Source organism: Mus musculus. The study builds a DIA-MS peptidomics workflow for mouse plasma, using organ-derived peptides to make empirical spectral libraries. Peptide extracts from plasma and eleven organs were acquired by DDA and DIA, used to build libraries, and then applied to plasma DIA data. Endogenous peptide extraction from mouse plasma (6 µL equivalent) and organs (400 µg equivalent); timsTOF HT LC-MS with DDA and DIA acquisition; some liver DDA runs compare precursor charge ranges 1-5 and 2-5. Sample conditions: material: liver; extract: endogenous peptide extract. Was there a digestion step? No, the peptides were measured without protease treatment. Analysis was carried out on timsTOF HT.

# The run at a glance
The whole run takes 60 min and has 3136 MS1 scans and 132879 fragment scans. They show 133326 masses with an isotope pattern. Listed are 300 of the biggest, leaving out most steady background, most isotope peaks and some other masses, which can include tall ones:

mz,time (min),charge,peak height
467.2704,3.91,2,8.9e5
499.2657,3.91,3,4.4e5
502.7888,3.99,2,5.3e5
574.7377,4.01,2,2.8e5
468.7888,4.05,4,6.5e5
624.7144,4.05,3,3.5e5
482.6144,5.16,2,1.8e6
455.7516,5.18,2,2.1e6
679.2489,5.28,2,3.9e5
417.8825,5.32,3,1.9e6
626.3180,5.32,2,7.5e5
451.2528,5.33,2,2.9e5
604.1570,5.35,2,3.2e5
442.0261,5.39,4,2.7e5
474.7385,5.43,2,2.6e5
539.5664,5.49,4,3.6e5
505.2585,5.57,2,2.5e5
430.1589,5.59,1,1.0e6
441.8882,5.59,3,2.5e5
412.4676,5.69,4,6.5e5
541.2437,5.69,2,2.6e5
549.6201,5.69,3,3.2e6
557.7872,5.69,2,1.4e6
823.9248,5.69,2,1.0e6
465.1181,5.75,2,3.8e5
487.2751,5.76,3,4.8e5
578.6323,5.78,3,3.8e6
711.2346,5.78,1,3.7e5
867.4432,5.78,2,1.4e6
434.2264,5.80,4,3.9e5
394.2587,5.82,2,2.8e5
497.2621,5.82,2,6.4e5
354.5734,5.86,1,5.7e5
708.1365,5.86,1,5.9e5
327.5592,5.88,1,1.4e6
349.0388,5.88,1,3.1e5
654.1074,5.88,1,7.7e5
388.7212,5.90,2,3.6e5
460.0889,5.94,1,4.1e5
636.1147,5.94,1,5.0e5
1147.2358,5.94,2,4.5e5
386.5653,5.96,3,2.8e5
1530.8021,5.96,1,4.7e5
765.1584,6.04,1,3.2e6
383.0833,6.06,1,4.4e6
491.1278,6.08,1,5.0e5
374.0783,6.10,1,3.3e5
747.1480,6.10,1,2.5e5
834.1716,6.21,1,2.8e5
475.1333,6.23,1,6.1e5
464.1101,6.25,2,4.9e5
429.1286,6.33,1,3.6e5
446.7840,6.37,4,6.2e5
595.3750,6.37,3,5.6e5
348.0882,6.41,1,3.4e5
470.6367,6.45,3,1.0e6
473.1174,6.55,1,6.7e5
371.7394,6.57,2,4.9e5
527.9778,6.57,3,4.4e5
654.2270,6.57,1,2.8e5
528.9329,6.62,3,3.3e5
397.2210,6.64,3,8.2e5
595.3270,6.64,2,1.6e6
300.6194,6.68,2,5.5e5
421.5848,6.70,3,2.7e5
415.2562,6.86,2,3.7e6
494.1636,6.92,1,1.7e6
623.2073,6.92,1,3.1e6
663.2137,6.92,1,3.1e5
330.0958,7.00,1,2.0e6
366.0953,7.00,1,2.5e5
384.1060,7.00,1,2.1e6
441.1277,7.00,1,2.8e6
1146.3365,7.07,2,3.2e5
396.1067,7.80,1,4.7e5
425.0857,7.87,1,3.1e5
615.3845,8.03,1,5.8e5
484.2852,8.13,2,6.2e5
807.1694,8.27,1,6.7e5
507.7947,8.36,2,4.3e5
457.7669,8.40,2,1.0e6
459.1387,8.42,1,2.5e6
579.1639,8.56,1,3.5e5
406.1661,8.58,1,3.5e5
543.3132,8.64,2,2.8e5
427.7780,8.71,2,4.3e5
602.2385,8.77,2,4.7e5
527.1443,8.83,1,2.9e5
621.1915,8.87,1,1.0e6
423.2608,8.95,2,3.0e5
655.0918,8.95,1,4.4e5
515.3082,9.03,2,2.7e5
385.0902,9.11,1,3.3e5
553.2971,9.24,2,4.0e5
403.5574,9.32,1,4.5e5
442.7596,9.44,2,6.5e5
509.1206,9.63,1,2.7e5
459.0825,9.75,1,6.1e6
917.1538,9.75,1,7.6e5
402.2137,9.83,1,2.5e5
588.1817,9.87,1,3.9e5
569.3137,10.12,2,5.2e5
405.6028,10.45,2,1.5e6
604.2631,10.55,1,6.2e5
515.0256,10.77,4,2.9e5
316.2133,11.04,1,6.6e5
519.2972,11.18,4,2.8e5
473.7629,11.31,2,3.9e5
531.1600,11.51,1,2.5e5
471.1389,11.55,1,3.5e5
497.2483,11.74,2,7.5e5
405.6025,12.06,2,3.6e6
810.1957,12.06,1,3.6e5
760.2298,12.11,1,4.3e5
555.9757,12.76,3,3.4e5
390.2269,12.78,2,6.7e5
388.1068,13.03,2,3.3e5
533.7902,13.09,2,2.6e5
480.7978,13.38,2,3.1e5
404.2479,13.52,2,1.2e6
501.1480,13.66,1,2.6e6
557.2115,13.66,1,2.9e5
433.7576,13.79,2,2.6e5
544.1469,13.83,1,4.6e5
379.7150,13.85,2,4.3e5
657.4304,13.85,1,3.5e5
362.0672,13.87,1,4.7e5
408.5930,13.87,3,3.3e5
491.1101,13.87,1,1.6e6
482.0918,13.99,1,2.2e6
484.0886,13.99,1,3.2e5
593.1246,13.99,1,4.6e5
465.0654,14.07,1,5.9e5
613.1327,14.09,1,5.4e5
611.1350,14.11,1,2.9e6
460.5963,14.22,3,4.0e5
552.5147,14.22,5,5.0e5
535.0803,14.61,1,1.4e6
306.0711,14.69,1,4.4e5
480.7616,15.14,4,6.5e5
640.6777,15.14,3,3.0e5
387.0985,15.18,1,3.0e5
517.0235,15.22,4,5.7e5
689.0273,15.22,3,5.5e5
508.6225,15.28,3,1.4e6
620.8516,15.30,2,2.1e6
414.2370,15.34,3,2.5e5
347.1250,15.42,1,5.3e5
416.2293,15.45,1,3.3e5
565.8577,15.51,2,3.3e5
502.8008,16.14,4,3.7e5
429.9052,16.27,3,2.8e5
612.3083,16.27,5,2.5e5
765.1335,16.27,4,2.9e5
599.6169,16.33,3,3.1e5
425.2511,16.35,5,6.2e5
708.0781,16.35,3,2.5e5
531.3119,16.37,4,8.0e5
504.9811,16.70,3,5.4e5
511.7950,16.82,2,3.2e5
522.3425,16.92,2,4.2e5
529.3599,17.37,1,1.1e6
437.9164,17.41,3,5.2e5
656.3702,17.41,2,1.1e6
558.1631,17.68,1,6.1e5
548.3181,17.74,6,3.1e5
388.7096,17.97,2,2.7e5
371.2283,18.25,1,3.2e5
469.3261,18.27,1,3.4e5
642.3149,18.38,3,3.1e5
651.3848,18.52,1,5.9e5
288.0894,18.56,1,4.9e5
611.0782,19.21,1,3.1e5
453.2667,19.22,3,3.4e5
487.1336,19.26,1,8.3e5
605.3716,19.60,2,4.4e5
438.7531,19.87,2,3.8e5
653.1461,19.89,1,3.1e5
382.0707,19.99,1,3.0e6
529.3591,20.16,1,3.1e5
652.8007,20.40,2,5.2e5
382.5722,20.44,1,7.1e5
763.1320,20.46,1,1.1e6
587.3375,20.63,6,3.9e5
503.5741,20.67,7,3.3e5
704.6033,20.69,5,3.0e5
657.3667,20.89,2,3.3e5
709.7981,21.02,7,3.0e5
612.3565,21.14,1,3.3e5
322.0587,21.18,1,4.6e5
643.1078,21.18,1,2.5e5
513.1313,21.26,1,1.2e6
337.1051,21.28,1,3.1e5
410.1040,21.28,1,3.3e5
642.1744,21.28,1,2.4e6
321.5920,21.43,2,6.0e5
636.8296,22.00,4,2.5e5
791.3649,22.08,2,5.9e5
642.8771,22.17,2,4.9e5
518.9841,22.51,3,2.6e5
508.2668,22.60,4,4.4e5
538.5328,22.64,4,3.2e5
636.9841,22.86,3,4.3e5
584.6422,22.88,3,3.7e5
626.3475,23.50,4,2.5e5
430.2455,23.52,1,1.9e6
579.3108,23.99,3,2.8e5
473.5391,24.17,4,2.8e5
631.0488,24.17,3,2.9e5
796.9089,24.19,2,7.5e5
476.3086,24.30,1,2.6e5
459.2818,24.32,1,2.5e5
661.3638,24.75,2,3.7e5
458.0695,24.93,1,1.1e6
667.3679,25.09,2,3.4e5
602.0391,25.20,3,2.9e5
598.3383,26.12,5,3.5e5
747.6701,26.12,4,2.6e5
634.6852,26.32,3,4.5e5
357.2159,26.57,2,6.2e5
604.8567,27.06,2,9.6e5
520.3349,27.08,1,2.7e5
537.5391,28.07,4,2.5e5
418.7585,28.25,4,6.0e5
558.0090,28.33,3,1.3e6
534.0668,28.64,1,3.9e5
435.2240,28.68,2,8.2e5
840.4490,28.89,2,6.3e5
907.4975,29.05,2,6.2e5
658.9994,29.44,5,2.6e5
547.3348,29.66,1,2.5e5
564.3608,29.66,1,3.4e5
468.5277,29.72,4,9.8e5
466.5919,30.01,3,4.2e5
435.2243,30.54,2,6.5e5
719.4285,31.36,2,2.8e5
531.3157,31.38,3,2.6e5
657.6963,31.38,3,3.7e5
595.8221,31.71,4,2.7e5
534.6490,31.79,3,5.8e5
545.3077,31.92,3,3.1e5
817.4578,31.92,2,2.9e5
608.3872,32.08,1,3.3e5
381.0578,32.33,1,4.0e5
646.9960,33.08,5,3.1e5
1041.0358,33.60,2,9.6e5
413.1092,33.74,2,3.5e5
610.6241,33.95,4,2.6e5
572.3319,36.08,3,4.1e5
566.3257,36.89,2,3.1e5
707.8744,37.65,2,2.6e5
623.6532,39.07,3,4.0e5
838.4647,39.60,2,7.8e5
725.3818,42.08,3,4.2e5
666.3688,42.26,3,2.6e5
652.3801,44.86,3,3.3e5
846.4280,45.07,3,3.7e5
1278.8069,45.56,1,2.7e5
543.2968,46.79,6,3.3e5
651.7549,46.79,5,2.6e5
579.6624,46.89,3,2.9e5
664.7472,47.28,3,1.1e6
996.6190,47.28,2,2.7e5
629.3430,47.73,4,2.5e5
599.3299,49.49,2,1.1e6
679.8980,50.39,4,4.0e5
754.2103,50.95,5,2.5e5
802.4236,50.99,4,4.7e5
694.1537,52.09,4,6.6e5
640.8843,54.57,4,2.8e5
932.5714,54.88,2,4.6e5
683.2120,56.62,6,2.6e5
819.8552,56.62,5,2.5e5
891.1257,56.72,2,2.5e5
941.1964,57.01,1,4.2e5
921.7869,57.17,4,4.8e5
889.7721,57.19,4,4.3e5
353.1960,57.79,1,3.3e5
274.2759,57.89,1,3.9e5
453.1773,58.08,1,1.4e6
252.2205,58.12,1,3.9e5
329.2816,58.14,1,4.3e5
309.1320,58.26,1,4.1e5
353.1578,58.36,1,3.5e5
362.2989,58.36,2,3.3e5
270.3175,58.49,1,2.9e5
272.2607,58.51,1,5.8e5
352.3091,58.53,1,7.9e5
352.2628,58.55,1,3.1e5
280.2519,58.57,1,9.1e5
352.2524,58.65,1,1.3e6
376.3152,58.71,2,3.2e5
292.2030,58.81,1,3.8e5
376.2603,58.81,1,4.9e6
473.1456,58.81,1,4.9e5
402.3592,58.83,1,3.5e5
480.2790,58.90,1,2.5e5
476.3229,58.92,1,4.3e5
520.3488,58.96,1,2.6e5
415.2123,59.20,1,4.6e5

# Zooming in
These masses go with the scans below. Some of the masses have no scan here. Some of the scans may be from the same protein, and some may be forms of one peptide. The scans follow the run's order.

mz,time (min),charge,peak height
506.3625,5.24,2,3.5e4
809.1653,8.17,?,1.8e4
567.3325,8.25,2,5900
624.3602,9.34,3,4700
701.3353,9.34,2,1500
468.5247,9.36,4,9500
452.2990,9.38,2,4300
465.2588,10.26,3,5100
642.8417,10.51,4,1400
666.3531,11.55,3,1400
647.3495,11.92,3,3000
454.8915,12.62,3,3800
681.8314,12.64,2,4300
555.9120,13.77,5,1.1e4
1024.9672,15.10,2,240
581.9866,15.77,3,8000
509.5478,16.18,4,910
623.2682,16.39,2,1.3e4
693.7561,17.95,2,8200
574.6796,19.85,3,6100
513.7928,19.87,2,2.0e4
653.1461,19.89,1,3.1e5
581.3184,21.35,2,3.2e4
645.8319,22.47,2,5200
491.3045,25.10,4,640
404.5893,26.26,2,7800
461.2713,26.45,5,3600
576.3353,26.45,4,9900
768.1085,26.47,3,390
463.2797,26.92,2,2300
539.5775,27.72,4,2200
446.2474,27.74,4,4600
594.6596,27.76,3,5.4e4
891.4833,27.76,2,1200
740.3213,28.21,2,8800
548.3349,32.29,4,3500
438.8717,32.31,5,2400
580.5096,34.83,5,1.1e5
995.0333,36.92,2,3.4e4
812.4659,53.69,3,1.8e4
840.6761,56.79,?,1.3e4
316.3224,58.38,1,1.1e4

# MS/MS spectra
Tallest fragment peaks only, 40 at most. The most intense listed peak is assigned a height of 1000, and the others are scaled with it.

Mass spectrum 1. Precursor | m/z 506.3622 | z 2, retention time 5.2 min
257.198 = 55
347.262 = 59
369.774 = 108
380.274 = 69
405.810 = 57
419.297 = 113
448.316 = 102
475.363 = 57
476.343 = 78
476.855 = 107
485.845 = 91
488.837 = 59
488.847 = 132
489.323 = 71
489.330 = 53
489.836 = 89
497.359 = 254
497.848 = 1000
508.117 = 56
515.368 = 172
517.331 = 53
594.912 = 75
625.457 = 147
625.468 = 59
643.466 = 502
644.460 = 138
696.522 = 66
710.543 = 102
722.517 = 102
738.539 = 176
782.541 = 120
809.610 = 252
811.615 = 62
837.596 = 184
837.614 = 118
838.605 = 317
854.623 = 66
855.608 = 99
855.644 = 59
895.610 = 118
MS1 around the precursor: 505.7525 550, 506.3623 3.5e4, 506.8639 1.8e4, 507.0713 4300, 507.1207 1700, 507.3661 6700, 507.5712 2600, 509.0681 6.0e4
Peak labels: 515.368 -> y4, 643.466 -> y5 +K, 497.359 -> b4, 625.457 -> b5 +K, 738.539 -> b6 +L, 369.774 -> b6^2+, 837.596 -> b7 +V, 782.541 -> y6-17, 895.610 -> y7-17, 448.316 -> y7-17^2+, 710.543 -> a6, 809.610 -> a7, 497.848 -> parent-17^2+, 257.198 -> int. KK
Suggested sequence: VIRKKLVR [confident]

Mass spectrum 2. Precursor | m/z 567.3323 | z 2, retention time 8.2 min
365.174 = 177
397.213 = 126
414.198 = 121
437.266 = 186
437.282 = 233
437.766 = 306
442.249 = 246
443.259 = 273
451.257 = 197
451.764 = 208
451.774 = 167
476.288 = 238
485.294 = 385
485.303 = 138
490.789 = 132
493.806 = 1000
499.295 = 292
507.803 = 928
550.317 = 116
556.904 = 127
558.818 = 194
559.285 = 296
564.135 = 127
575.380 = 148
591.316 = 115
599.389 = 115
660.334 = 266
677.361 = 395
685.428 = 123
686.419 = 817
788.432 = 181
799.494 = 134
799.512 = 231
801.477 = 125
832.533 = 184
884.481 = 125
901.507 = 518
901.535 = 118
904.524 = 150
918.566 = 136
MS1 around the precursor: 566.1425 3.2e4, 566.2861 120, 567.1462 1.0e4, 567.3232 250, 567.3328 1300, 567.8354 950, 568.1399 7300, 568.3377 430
Peak labels: 575.380 -> y5, 918.566 -> y8 +SKQ, 559.285 -> b5, 660.334 -> b6 +T, 788.432 -> b7 +K, 901.507 -> b8 +L, 451.257 -> b8^2+, 507.803 -> b9^2+ +L, 685.428 -> y6-18, 686.419 -> y6-17, 901.535 -> y8-17, 414.198 -> b4-17, 884.481 -> b8-17, 442.249 -> b8-18^2+, 499.295 -> b9-17^2+, 558.818 -> parent-17^2+
Suggested sequence: TNSKQTKLLT [confident]

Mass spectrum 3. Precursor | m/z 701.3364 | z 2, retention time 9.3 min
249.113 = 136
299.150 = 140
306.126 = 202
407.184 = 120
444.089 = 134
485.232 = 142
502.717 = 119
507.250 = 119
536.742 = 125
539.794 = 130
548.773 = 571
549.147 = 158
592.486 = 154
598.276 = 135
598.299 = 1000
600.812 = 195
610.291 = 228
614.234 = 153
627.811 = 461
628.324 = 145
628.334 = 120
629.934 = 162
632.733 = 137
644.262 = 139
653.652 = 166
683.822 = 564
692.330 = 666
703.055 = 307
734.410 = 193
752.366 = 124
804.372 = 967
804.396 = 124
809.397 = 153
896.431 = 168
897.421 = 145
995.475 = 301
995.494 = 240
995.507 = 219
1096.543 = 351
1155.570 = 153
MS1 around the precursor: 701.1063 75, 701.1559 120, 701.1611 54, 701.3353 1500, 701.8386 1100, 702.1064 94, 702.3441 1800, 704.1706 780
Peak labels: 249.113 -> y2 +TE, 306.126 -> y3 +G, 407.184 -> y4 +T, 804.372 -> y9, 598.299 -> b5, 752.366 -> b7 +PG, 809.397 -> b8 +G, 896.431 -> b9 +S, 995.494 -> b10 +V, 1096.543 -> b11 +T, 548.773 -> b11^2+, 627.811 -> b13^2+ +GT, 692.330 -> parent-18^2+
Suggested sequence: NRTPEPGGSVTGTE [confident]

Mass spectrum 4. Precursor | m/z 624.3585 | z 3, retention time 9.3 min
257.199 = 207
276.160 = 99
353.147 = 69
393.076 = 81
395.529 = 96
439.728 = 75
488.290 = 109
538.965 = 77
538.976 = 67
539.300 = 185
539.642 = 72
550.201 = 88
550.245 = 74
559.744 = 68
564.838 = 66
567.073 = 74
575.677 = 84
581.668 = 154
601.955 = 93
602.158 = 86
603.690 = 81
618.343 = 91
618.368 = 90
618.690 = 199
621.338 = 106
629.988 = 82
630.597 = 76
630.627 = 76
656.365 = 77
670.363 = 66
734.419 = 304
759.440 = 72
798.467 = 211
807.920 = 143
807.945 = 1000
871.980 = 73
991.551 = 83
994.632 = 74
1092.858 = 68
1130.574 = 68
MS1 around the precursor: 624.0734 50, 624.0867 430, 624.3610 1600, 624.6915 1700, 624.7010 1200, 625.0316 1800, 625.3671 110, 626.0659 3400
Peak labels: 276.160 -> y2 +KE, 439.728 -> y7^2+, 991.551 -> y8 +L, 621.338 -> y10^2+ +LH, 807.945 -> y13^2+ +PLY, 538.965 -> y13^3+, 871.980 -> y14^2+ +K, 581.668 -> y14^3+, 257.199 -> b2 +KK, 798.467 -> b13^2+, 618.368 -> parent-18^3+, 618.690 -> parent-17^3+
Suggested sequence: KKPLYLHLHQSLHKE [fairly confident]

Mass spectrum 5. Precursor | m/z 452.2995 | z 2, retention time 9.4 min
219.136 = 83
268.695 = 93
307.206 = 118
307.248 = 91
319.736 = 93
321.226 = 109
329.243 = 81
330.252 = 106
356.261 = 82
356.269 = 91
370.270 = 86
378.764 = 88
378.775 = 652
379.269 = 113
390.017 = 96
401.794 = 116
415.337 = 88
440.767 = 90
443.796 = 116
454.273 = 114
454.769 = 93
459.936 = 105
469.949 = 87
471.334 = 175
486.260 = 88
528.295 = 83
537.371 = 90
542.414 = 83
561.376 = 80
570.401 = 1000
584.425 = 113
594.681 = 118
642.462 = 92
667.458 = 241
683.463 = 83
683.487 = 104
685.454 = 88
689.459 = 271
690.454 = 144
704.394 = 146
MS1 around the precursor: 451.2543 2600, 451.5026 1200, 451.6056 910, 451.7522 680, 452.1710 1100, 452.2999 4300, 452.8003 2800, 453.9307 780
Peak labels: 219.136 -> y2 +VT, 689.459 -> y6, 471.334 -> b4, 685.454 -> b6 +TL, 667.458 -> b6-18
Suggested sequence: TLKKTLVT [fairly confident]

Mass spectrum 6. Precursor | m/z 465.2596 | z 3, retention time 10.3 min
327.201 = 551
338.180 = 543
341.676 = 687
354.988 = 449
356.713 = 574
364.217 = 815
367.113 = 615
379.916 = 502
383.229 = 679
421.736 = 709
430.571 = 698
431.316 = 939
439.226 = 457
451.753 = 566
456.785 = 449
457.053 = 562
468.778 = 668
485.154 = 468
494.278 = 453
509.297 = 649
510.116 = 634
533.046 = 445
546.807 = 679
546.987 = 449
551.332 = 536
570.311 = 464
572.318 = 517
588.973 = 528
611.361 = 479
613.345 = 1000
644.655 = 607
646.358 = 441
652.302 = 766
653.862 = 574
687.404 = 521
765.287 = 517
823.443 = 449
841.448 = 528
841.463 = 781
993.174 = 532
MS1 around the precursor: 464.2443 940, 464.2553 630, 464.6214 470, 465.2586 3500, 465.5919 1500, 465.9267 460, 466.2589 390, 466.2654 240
Peak labels: 338.180 -> y2 +RY, 613.345 -> y4 +FK, 356.713 -> y5^2+ +V, 841.463 -> y6 +E, 653.862 -> y10^2+, 341.676 -> b6^2+, 823.443 -> y6-18, 468.778 -> y7-18^2+
Suggested sequence: SKSHIEVFKRY [confident]

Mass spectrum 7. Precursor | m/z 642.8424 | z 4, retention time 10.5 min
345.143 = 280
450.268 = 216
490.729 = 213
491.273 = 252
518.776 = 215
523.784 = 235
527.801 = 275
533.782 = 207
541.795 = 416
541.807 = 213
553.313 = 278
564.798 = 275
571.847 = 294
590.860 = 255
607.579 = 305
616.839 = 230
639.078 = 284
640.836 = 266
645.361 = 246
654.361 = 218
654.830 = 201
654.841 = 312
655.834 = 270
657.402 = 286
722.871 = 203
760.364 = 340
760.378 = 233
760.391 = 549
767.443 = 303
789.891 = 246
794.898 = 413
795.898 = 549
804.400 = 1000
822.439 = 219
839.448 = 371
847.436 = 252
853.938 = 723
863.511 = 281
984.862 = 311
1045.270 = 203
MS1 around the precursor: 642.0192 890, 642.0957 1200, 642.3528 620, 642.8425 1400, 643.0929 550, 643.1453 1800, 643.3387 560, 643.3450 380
Peak labels: 491.273 -> b8^2+, 541.795 -> b9^2+ +T, 654.841 -> b11^2+ +PE, 760.378 -> b14^2+ +PGG, 722.871 -> b13-18^2+, 794.898 -> b15-18^2+
Suggested sequence: LSRQEPNRTPEPGGSVTGTEKKLS [tentative]

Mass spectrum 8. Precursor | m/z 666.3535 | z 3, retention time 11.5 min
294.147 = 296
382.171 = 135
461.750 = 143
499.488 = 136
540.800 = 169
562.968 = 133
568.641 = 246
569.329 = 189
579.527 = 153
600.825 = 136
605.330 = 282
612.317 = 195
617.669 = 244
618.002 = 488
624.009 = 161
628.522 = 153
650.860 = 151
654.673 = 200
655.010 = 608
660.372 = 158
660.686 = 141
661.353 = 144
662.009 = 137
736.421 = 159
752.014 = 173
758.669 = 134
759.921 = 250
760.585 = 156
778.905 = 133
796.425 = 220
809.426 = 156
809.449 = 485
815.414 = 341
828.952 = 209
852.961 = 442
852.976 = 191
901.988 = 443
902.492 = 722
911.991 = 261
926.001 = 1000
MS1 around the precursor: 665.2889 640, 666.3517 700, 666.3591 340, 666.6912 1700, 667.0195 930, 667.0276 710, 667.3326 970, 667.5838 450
Peak labels: 294.147 -> y2 +FQ, 901.988 -> y15^2+, 736.421 -> b6, 461.750 -> b8^2+ +GE, 926.001 -> b16^2+, 660.686 -> parent-17^3+, 902.492 -> y15^2+ iso1
Suggested sequence: GHWVKKGEQQNRAALFQ [fairly confident]

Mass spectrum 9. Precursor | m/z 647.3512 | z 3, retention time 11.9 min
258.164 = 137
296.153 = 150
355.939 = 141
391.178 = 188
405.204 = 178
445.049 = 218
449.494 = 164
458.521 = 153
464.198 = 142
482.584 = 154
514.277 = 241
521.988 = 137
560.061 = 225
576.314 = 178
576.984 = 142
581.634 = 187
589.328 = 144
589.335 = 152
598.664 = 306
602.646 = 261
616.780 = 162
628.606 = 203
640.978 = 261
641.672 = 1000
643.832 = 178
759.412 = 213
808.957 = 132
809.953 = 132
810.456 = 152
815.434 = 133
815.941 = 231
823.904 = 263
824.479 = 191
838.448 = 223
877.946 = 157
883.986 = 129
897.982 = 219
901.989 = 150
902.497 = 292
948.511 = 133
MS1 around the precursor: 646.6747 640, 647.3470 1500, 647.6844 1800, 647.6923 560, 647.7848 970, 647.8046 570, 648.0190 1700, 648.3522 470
Peak labels: 759.412 -> y13^2+, 808.957 -> y14^2+ +V, 901.989 -> y15^2+ +W, 405.204 -> b3-18, 815.434 -> b14-17^2+, 296.153 -> a2, 641.672 -> parent-17^3+, 815.941 -> b14-17^2+ iso1, 902.497 -> y15^2+ iso1
Suggested sequence: HWVKKGEQQNRAALFQ [tentative]

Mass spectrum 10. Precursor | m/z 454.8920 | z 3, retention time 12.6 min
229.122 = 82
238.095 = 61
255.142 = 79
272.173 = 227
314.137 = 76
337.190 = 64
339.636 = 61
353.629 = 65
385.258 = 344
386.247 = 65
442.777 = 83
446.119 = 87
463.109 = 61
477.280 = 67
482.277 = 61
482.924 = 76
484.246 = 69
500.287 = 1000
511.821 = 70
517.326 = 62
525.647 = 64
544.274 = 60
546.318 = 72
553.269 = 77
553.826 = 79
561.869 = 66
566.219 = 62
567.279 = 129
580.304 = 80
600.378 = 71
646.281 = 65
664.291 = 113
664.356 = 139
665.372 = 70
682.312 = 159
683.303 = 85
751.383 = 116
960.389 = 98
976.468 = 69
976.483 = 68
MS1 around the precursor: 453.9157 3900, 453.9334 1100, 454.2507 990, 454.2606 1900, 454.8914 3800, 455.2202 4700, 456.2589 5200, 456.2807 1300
Peak labels: 272.173 -> y2 +PR, 385.258 -> y3 +I, 500.287 -> y4 +D, 976.468 -> y8, 484.246 -> b4, 255.142 -> y2-17, 482.277 -> y4-18, 544.274 -> y9-17^2+, 682.312 -> b6-18, 960.389 -> b8-18, 314.137 -> int. PES
Suggested sequence: EEKPESYDIPR [confident]

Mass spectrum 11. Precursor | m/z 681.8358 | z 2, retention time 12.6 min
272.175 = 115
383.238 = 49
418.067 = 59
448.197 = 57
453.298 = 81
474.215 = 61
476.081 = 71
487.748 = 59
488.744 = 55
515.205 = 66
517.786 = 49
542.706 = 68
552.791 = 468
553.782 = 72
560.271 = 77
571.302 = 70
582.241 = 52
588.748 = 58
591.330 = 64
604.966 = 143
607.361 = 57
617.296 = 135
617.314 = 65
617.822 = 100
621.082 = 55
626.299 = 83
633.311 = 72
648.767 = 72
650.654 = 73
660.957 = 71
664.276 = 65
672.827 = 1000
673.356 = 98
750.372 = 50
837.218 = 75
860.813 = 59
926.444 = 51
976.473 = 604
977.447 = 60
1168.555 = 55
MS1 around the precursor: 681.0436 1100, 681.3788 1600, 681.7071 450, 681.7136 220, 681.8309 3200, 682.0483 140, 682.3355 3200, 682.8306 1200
Peak labels: 272.175 -> y2 +PR, 750.372 -> y6, 976.473 -> y8 +PE, 488.744 -> y8^2+, 552.791 -> y9^2+ +K, 617.314 -> y10^2+ +E, 672.827 -> parent-18^2+
Suggested sequence: EEKPESYDIPR [confident]

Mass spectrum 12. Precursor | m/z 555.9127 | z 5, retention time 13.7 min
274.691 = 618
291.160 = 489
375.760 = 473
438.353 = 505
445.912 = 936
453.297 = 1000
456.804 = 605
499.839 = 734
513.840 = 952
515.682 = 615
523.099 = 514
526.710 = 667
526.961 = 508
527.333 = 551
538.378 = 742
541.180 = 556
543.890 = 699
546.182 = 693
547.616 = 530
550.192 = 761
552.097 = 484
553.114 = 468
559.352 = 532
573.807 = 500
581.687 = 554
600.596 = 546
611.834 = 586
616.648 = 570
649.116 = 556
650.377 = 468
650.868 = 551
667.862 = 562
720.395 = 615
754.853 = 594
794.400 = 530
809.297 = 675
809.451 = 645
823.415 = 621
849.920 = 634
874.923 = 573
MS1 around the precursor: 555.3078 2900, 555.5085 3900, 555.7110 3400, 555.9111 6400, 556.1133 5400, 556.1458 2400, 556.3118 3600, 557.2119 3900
Peak labels: none made
Suggested sequence: no reliable match

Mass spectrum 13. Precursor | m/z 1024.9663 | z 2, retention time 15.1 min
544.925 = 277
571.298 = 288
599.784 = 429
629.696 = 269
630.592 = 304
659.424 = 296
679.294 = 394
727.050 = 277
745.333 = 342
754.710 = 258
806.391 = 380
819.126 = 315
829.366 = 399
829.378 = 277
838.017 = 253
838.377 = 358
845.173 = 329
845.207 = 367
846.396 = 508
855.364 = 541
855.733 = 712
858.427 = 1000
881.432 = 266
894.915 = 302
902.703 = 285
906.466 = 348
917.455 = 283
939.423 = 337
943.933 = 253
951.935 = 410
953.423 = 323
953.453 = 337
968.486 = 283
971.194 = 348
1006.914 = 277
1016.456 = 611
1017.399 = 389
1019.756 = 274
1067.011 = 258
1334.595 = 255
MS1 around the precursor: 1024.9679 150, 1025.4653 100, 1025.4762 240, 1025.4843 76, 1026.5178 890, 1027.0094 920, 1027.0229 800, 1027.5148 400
Peak labels: 846.396 -> y7, 745.333 -> b7, 858.427 -> b8 +L, 838.377 -> b15^2+, 894.915 -> b16^2+ +L, 951.935 -> b17^2+ +N, 829.366 -> y7-17, 1016.456 -> parent-17^2+
Suggested sequence: ATKAEEDLSEEEQSQLNQ [fairly confident]

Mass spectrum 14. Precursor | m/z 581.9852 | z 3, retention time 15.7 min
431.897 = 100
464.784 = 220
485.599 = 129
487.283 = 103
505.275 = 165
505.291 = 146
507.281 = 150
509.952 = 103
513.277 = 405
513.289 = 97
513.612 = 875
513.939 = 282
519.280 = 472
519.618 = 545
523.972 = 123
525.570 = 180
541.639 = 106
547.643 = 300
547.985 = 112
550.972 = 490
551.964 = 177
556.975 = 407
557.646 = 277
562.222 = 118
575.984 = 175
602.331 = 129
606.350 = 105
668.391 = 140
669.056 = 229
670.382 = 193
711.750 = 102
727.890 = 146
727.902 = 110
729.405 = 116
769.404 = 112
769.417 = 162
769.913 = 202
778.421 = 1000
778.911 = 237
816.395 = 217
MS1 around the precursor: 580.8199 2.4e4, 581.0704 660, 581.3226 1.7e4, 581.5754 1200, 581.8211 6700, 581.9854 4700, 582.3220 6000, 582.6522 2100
Peak labels: 816.395 -> y7, 487.283 -> b5, 464.784 -> b9^2+, 606.350 -> b11^2+ +PW, 670.382 -> b12^2+ +Q, 727.890 -> b13^2+ +D, 778.421 -> b14^2+ +T, 769.404 -> b14-18^2+, 769.913 -> b14-17^2+, 575.984 -> parent-18^3+
Suggested sequence: SSIKANAKKPWQDTLG [fairly confident]

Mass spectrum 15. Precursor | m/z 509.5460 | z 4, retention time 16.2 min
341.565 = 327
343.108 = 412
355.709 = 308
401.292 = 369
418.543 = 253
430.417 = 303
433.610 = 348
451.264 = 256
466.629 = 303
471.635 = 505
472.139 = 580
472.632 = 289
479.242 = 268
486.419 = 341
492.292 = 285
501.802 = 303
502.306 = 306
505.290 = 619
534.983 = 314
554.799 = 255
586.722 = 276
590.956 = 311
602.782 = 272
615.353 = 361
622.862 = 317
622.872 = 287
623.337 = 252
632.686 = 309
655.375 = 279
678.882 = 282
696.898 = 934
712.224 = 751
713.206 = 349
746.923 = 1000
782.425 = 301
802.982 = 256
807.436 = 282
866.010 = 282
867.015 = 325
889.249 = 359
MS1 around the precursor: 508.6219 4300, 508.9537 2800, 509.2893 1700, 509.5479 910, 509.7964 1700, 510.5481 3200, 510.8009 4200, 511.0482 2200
Peak labels: 401.292 -> y3 +LIR, 501.802 -> y8^2+, 622.862 -> y10^2+ +EI, 746.923 -> y12^2+ +TF, 655.375 -> y16^3+, 866.010 -> y14-18^2+, 505.290 -> parent-17^4+, 502.306 -> y8^2+ iso1
Suggested sequence: ASQKKTFEINPRHPLIR [fairly confident]

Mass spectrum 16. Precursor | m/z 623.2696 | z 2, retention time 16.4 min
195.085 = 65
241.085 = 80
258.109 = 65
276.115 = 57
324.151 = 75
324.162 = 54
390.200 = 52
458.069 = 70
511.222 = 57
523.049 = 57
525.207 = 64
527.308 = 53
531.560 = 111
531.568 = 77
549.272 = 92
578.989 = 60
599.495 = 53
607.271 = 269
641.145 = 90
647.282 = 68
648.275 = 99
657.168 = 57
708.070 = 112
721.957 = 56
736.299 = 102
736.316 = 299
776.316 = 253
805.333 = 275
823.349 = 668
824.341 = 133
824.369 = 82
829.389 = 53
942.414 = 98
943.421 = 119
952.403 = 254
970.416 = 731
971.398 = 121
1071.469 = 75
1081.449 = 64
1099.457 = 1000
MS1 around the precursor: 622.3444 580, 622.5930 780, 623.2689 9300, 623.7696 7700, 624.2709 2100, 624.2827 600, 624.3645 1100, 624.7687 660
Peak labels: 276.115 -> y2 +EQ, 324.151 -> b3 +PPE, 607.271 -> b6 +PGE, 736.316 -> b7 +E, 823.349 -> b8 +S, 970.416 -> b9 +F, 1099.457 -> b10 +E, 258.109 -> y2-18, 805.333 -> b8-18, 952.403 -> b9-18, 1081.449 -> b10-18, 942.414 -> a9, 1071.469 -> a10
Suggested sequence: PPEPGEESFEQ [confident]

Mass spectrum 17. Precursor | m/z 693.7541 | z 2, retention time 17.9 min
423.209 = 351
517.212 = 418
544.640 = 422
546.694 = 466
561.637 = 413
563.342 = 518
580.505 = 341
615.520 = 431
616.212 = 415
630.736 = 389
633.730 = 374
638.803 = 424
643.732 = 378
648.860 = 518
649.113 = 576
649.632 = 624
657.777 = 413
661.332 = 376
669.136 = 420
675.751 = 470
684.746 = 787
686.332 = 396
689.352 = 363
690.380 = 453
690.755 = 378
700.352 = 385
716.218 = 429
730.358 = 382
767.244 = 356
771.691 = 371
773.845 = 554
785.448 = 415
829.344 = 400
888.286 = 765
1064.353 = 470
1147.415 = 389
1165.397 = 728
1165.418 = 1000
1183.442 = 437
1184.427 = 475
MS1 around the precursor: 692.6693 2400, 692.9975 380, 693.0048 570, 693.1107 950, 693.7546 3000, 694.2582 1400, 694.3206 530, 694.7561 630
Peak labels: none made
Suggested sequence: unidentified

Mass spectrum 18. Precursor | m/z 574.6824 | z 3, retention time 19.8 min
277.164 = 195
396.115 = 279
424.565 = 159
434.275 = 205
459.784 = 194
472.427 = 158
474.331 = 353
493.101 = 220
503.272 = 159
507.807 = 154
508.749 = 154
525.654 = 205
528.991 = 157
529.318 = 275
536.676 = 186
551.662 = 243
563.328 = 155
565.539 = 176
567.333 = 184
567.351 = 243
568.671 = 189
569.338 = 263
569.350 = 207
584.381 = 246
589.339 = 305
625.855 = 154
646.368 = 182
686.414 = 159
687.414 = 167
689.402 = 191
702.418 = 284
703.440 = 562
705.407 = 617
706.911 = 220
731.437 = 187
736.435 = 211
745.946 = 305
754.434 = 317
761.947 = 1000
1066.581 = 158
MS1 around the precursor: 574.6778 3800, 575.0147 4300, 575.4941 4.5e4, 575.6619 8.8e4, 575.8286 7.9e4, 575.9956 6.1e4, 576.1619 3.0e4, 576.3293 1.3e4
Peak labels: 474.331 -> y4, 703.440 -> y6 +QT, 459.784 -> y8^2+ +SK, 567.333 -> y10^2+ +TN, 705.407 -> y12^2+ +YL, 761.947 -> y13^2+ +L, 686.414 -> y6-17, 507.807 -> y9-18^2+, 736.435 -> b13-18^2+, 568.671 -> parent-18^3+
Suggested sequence: AKLYLTNSKQTKLLT [fairly confident]

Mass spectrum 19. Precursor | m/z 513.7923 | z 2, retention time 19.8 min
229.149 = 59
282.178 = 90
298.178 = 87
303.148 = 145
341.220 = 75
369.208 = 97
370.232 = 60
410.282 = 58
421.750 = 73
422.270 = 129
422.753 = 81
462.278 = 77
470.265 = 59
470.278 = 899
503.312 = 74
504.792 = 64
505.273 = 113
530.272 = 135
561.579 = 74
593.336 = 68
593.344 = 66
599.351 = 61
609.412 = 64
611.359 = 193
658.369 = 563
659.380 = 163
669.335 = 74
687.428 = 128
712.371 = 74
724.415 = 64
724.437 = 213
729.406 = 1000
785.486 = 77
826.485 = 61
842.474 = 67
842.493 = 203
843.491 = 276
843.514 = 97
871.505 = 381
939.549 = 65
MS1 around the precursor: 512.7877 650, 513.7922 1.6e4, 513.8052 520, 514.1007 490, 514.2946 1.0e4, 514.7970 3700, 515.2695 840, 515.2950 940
Peak labels: 303.148 -> y2 +FH, 530.272 -> y4 +NL, 658.369 -> y5 +K, 729.406 -> y6 +A, 842.493 -> y7 +L, 421.750 -> y7^2+, 939.549 -> y8 +P, 470.278 -> y8^2+, 298.178 -> b3 +SPL, 369.208 -> b4 +A, 611.359 -> b6 +KN, 724.437 -> b7 +L, 871.505 -> b8 +F, 712.371 -> y6-17, 593.344 -> b6-18, 341.220 -> a4, 843.514 -> a8, 504.792 -> parent-18^2+, 505.273 -> parent-17^2+, 410.282 -> int. PLAK
Suggested sequence: SPLAKNLFH [confident]

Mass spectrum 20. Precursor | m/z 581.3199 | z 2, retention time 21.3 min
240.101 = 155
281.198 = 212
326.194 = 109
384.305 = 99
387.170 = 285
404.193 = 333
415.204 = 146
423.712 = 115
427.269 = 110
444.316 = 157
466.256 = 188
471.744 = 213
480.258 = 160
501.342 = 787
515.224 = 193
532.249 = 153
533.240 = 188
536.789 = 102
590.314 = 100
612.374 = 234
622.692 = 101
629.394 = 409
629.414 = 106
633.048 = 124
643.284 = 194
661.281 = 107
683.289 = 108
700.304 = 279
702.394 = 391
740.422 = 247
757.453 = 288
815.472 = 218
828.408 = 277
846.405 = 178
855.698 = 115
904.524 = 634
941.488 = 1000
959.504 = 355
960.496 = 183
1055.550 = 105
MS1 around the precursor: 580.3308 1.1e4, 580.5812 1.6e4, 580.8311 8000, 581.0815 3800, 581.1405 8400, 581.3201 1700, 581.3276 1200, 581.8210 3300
Peak labels: 444.316 -> y4, 501.342 -> y5 +G, 629.394 -> y6 +Q, 757.453 -> y7 +Q, 904.524 -> y8 +F, 533.240 -> b4, 661.281 -> b5 +Q, 846.405 -> b7 +GK, 423.712 -> b7^2+, 959.504 -> b8 +L, 480.258 -> b8^2+, 536.789 -> b9^2+ +L, 612.374 -> y6-17, 740.422 -> y7-17, 240.101 -> b2-18, 387.170 -> b3-18, 515.224 -> b4-18, 643.284 -> b5-18, 700.304 -> b6-18, 828.408 -> b7-18, 941.488 -> b8-18, 471.744 -> b8-17^2+, 1055.550 -> b9-17, 404.193 -> int. QFQ, 427.269 -> int. QGKL, 532.249 -> int. QFQQ
Suggested sequence: EQFQQGKLLA [confident]

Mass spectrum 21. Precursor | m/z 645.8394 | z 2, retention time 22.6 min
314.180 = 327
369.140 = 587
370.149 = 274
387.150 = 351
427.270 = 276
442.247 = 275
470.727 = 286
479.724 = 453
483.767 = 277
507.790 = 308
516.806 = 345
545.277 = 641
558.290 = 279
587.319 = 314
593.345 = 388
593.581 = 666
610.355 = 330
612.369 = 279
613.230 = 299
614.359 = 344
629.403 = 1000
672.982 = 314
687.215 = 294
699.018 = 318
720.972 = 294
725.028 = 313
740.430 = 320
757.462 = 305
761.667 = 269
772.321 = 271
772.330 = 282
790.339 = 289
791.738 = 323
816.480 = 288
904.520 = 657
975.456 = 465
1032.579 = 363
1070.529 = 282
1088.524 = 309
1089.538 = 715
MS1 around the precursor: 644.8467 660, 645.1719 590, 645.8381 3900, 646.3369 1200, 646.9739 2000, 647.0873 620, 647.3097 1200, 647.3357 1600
Against scan 20, this peptide measures about 129.04 Da heavier. The peaks in common include that scan's y6, y7 and y8. Shifted by that mass: scan 20's b7 to 975.456 (b8 here), b8 to 1088.524 (b9 here).
Peak labels: 629.403 -> y6, 757.462 -> y7 +Q, 904.520 -> y8 +F, 1032.579 -> y9 +Q, 387.150 -> b3 +EEQ, 790.339 -> b6 +FQQ, 975.456 -> b8 +GK, 1088.524 -> b9 +L, 612.369 -> y6-17, 740.430 -> y7-17, 369.140 -> b3-18, 772.330 -> b6-18, 479.724 -> b8-17^2+, 1070.529 -> b9-18, 314.180 -> int. QGK
Suggested sequence: EEQFQQGKLLA [confident]

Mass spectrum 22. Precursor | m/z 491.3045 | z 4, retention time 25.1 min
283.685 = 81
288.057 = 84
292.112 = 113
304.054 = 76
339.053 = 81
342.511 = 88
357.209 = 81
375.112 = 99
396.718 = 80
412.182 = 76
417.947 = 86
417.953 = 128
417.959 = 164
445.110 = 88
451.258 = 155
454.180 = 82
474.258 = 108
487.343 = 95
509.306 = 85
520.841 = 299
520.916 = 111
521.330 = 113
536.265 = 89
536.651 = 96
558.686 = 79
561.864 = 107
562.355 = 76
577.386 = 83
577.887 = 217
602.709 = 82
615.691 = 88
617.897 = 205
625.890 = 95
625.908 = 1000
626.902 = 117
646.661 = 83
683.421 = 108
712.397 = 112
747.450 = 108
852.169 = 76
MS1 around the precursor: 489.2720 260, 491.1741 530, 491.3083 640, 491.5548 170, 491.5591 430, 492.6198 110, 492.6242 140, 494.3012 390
Peak labels: 520.841 -> y9^2+, 577.386 -> y10^2+ +L, 625.908 -> y11^2+ +P, 683.421 -> y12^2+ +D, 747.450 -> y13^2+ +Q, 536.651 -> y14^3+ +N, 712.397 -> b6, 396.718 -> b7-17^2+, 509.306 -> int. PLGIQ
Suggested sequence: IKINQDPLGIQGRRILK [fairly confident]

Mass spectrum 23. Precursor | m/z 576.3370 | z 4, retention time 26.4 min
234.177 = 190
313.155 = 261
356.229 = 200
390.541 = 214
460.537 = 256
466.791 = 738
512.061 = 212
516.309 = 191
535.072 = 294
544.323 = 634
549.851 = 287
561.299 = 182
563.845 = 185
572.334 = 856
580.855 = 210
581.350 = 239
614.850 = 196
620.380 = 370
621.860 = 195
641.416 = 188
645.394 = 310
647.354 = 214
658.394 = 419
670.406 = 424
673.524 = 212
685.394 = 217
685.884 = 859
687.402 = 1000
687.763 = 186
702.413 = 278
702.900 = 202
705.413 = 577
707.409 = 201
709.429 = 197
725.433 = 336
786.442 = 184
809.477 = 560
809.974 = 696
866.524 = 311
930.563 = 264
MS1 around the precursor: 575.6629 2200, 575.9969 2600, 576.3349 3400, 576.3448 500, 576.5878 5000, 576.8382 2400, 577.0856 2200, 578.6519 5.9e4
Peak labels: 705.413 -> y6, 466.791 -> y8^2+ +VK, 580.855 -> y10^2+ +LD, 702.413 -> y12^2+ +DK, 809.477 -> y14^2+ +TL, 620.380 -> y16^3+ +KL, 658.394 -> y17^3+ +N, 687.402 -> y18^3+ +S, 685.394 -> b6, 786.442 -> b7 +T, 685.884 -> b12^2+, 641.416 -> y6-64, 572.334 -> y10-17^2+, 670.406 -> y12-64^2+, 356.229 -> int. NKL, 809.974 -> y14^2+ iso1
Suggested sequence: [Acetyl]-SLSNKLTLDKLDVKGKRVVM[Oxidation] [fairly confident]

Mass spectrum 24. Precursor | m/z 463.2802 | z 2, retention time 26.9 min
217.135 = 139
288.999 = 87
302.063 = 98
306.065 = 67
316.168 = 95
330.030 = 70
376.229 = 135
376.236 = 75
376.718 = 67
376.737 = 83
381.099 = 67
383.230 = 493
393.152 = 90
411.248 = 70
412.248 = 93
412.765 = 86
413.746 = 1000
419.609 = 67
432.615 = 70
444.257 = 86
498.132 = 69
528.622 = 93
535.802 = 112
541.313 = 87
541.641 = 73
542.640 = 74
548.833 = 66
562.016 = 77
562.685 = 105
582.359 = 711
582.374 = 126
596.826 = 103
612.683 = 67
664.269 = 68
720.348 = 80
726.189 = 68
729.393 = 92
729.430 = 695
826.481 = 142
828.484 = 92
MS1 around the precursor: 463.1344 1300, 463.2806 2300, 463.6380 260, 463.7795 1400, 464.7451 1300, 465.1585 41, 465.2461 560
Peak labels: 383.230 -> y4, 582.359 -> y6 +AK, 729.430 -> y7 +F, 826.481 -> y8 +P, 413.746 -> y8^2+, 316.168 -> int. PFA, 541.313 -> int. PFAKP
Suggested sequence: VPFAKPPLG [confident]

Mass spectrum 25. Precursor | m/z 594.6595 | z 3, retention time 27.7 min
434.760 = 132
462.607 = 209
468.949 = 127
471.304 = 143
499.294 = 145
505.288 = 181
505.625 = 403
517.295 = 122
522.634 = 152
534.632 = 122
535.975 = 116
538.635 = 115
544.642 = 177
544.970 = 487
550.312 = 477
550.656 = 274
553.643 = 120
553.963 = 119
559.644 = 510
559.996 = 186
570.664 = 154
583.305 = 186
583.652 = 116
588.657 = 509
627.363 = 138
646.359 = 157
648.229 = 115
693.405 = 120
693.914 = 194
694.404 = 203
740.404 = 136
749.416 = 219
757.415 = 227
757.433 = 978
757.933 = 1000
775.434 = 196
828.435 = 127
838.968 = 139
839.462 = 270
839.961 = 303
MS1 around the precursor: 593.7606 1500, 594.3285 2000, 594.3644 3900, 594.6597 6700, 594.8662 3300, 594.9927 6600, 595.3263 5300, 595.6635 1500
Peak labels: 434.760 -> b7^2+, 693.405 -> b11^2+, 757.433 -> b12^2+ +Q, 838.968 -> b13^2+ +Y, 588.657 -> parent-18^3+, 757.933 -> b12^2+ iso1, 839.462 -> b13^2+ iso1, 839.961 -> b13^2+ iso2
Suggested sequence: KVKDFHLKFLEQYS [fairly confident]

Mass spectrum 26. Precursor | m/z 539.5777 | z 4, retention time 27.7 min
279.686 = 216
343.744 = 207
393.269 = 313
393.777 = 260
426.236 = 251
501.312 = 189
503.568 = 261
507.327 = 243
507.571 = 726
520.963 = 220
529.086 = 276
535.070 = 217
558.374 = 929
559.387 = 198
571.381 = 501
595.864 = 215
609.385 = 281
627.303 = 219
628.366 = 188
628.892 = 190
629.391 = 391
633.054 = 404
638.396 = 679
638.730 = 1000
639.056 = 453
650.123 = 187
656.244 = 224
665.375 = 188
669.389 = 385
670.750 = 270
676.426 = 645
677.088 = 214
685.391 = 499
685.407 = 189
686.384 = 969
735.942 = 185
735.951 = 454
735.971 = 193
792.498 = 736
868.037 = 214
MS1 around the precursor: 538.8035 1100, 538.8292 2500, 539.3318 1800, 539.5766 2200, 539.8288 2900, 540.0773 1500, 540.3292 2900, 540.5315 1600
Compared with scan 23, the neutral mass is about 147.04 Da lighter. Shared peaks include that scan's b6. Moved by the same mass, divided by the ion's charge: scan 23's y6 to 558.374 (y5 here), y8^2+ to 393.269 (y7^2+ here), y10^2+ to 507.327 (y9^2+ here), y12^2+ to 628.892 (y11^2+ here), y14^2+ to 735.951 (y13^2+ here).
Peak labels: 558.374 -> y5, 279.686 -> y5^2+, 343.744 -> y6^2+ +K, 393.269 -> y7^2+ +V, 507.327 -> y9^2+ +LD, 571.381 -> y10^2+ +K, 628.892 -> y11^2+ +D, 735.951 -> y13^2+ +TL, 792.498 -> y14^2+ +L, 609.385 -> y16^3+ +NK, 638.396 -> y17^3+ +S, 685.391 -> b6, 628.366 -> b11^2+, 676.426 -> y12-18^2+, 535.070 -> parent-18^4+, 638.730 -> y17^3+ iso1
Suggested sequence: [Acetyl]-SLSNKLTLDKLDVKGKRVV [confident]

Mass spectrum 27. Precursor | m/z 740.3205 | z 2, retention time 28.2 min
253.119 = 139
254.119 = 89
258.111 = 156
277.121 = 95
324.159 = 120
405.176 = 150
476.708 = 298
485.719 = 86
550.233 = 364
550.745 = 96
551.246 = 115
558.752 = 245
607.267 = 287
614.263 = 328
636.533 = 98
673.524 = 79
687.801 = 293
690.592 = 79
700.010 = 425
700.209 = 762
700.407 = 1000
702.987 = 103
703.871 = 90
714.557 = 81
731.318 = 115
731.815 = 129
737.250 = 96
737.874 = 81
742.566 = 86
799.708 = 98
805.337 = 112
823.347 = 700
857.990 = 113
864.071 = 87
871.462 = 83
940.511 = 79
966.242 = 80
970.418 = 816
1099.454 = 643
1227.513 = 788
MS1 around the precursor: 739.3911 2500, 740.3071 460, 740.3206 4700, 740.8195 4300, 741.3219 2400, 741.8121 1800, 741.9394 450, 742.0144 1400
Against scan 16, this peptide measures about 234.10 Da heavier. The peaks in common include that scan's b3, b6, b8, b9 and b10.
Peak labels: 253.119 -> y2 +FS, 324.159 -> b3 +PPE, 607.267 -> b6 +PGE, 823.347 -> b8 +ES, 970.418 -> b9 +F, 1099.454 -> b10 +E, 1227.513 -> b11 +Q, 805.337 -> b8-18, 731.318 -> parent-18^2+, 731.815 -> parent-17^2+, 405.176 -> int. FEQ
Suggested sequence: PPEPGEESFEQFS [confident]

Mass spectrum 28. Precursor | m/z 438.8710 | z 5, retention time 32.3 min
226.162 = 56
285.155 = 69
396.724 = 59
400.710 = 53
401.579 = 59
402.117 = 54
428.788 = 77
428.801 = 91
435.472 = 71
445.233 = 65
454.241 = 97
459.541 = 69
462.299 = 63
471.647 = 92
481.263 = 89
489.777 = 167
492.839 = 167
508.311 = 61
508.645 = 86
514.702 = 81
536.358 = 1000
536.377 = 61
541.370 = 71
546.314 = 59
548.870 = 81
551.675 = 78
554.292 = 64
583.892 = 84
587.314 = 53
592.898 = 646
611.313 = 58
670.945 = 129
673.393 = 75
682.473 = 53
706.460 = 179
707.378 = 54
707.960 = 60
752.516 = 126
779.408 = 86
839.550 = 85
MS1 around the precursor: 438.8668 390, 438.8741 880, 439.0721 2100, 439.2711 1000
Peak labels: 428.788 -> y7^2+, 492.839 -> y8^2+ +K, 536.358 -> y9^2+ +S, 592.898 -> y10^2+ +I, 670.945 -> y12^2+ +GV, 706.460 -> y13^2+ +A, 779.408 -> b7, 454.241 -> b9^2+ +AG, 752.516 -> y6-17, 839.550 -> y7-17, 583.892 -> y10-18^2+, 546.314 -> b5-17, 445.233 -> b9-18^2+
Suggested sequence: HISPKSEAGVISKSLVRLLR [fairly confident]

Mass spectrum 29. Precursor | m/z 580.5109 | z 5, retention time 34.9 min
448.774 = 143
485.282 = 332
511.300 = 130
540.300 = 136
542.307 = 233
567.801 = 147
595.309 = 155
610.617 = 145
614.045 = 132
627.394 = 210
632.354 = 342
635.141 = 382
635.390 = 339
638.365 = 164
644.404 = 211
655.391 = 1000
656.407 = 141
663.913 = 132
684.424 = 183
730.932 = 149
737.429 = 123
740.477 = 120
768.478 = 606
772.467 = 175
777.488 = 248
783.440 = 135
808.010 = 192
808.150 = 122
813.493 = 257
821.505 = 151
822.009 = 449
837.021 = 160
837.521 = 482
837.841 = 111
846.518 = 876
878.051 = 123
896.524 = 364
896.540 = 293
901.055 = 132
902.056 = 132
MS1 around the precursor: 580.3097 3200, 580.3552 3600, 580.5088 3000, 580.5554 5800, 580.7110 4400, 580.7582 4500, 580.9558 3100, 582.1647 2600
Peak labels: none made
Suggested sequence: no reliable match

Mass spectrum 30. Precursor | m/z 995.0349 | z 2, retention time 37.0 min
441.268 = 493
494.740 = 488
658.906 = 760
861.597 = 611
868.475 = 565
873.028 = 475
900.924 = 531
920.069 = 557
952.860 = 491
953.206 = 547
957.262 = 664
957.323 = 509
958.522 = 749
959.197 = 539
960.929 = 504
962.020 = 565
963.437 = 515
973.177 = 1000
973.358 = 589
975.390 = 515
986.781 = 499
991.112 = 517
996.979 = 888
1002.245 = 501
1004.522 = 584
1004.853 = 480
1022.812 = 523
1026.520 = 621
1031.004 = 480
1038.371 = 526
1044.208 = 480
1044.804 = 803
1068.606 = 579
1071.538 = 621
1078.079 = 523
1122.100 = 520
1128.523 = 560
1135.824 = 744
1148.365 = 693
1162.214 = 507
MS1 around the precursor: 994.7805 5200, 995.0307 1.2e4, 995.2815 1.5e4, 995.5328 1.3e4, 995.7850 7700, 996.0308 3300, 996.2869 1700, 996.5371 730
Peak labels: none made
Suggested sequence: unidentified

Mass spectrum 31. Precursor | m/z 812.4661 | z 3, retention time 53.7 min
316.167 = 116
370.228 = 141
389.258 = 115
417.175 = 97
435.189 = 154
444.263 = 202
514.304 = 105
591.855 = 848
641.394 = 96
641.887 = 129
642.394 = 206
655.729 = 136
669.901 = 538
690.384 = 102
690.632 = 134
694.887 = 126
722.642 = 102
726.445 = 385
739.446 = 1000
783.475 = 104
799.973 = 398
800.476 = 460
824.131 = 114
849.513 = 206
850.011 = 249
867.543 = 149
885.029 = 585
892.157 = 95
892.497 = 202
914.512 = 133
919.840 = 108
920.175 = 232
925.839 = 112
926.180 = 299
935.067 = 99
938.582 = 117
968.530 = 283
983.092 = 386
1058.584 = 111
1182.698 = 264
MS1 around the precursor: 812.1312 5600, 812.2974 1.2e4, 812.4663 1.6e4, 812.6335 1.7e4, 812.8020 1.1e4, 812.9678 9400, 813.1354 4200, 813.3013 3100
Peak labels: 642.394 -> y6, 739.446 -> y7 +P, 370.228 -> y7^2+, 867.543 -> y8 +K, 938.582 -> y9 +A, 1182.698 -> y11 +PF, 591.855 -> y11^2+, 641.394 -> y12^2+ +V, 669.901 -> y13^2+ +G, 726.445 -> y14^2+ +L, 799.973 -> y15^2+ +F, 849.513 -> y16^2+ +V, 885.029 -> y17^2+ +A, 983.092 -> y19^2+ +PV, 316.167 -> int. PFA, 444.263 -> int. PFAK, 514.304 -> int. PVAVF, 800.476 -> y15^2+ iso1, 850.011 -> y16^2+ iso1
Suggested sequence: GFEHPVAVFLGVPFAKPPLGSLR [confident]

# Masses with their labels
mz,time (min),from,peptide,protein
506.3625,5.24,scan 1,VIRKKLVR,Hsp90b1
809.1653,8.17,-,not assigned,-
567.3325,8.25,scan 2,TNSKQTKLLT,Ap3b1 (or a close relative)
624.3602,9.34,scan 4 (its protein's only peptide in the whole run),KKPLYLHLHQSLHKE,Aida (rests on one peptide)
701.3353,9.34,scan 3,NRTPEPGGSVTGTE,Fam210b
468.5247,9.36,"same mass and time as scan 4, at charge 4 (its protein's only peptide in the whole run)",KKPLYLHLHQSLHKE,Aida (rests on one peptide)
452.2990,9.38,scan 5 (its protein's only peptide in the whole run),TLKKTLVT,Pdcd11 (rests on one peptide)
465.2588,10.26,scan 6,SKSHIEVFKRY,Naga
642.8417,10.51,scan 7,LSRQEPNRTPEPGGSVTGTEKKLS (uncertain),"Fam210b, if the peptide is right"
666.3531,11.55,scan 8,GHWVKKGEQQNRAALFQ,Phkg2
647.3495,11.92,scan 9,HWVKKGEQQNRAALFQ (uncertain),"Phkg2, if the peptide is right"
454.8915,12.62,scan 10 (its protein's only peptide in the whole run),EEKPESYDIPR,Cox15 (rests on one peptide)
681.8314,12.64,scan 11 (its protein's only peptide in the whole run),EEKPESYDIPR,Cox15 (rests on one peptide)
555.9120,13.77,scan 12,not assigned,-
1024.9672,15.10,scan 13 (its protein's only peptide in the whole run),ATKAEEDLSEEEQSQLNQ,Noa1 (rests on one peptide)
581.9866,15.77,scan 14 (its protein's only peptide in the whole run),SSIKANAKKPWQDTLG,Oxa1l (rests on one peptide)
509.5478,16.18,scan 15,ASQKKTFEINPRHPLIR,Hsp90b1
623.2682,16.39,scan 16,PPEPGEESFEQ,Gpt2
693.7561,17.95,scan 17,not assigned,-
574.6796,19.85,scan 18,AKLYLTNSKQTKLLT,Ap3b1 (or a close relative)
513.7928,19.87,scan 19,SPLAKNLFH,Ces1d (or a close relative)
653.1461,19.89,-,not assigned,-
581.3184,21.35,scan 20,EQFQQGKLLA,Rps8
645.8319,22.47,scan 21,EEQFQQGKLLA,Rps8
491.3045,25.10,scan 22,IKINQDPLGIQGRRILK,Naga
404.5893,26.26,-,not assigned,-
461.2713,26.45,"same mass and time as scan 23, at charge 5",[Acetyl]-SLSNKLTLDKLDVKGKRVVM[Oxidation],Pgk1
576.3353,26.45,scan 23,[Acetyl]-SLSNKLTLDKLDVKGKRVVM[Oxidation],Pgk1
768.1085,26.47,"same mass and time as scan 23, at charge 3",[Acetyl]-SLSNKLTLDKLDVKGKRVVM[Oxidation],Pgk1
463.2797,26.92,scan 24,VPFAKPPLG,Ces1d (or a close relative)
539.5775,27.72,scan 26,[Acetyl]-SLSNKLTLDKLDVKGKRVV,Pgk1
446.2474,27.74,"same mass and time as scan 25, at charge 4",KVKDFHLKFLEQYS,Gpt2
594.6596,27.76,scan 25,KVKDFHLKFLEQYS,Gpt2
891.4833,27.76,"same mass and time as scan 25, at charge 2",KVKDFHLKFLEQYS,Gpt2
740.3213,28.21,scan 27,PPEPGEESFEQFS,Gpt2
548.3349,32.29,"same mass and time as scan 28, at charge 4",HISPKSEAGVISKSLVRLLR,Ap3b1
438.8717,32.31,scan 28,HISPKSEAGVISKSLVRLLR,Ap3b1
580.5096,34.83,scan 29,not assigned,-
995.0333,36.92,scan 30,not assigned,-
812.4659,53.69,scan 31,GFEHPVAVFLGVPFAKPPLGSLR,a variant or close relative of Ces1d
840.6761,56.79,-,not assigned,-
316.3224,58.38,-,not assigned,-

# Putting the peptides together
- Scans 1 and 15: 2 peptides of Endoplasmin (Hsp90b1, P08113). These scans cover residues 459-466 and 679-695 of its 802 residues.
- Scans 2, 18 and 28: 3 peptides of AP-3 complex subunit beta-1 (Ap3b1, Q9Z1T1). These scans cover residues 326-345 and 542-556 of its 1105 residues. 2 of the peptides could also come from a close relative.
- Scans 6 and 22: 2 peptides of Alpha-N-acetylgalactosaminidase (Naga, Q9QWR8). These scans cover residues 303-330 of its 415 residues.
- Scans 16, 25 and 27: 3 peptides of Alanine aminotransferase 2 (Gpt2, Q8BGT5). These scans cover residues 390-402 and 509-522 of its 522 residues.
- Scans 19, 24 and 31: 3 peptides of Carboxylesterase 1D (Ces1d, Q8VCT4) or of its close relatives.
- Scans 20 and 21: 2 peptides of Small ribosomal subunit protein eS8 (Rps8, P62242). These scans cover residues 163-173 of its 208 residues.
- Scans 23 and 26: 2 peptides of Phosphoglycerate kinase 1 (Pgk1, P09411). These scans cover residues 2-21 of its 417 residues.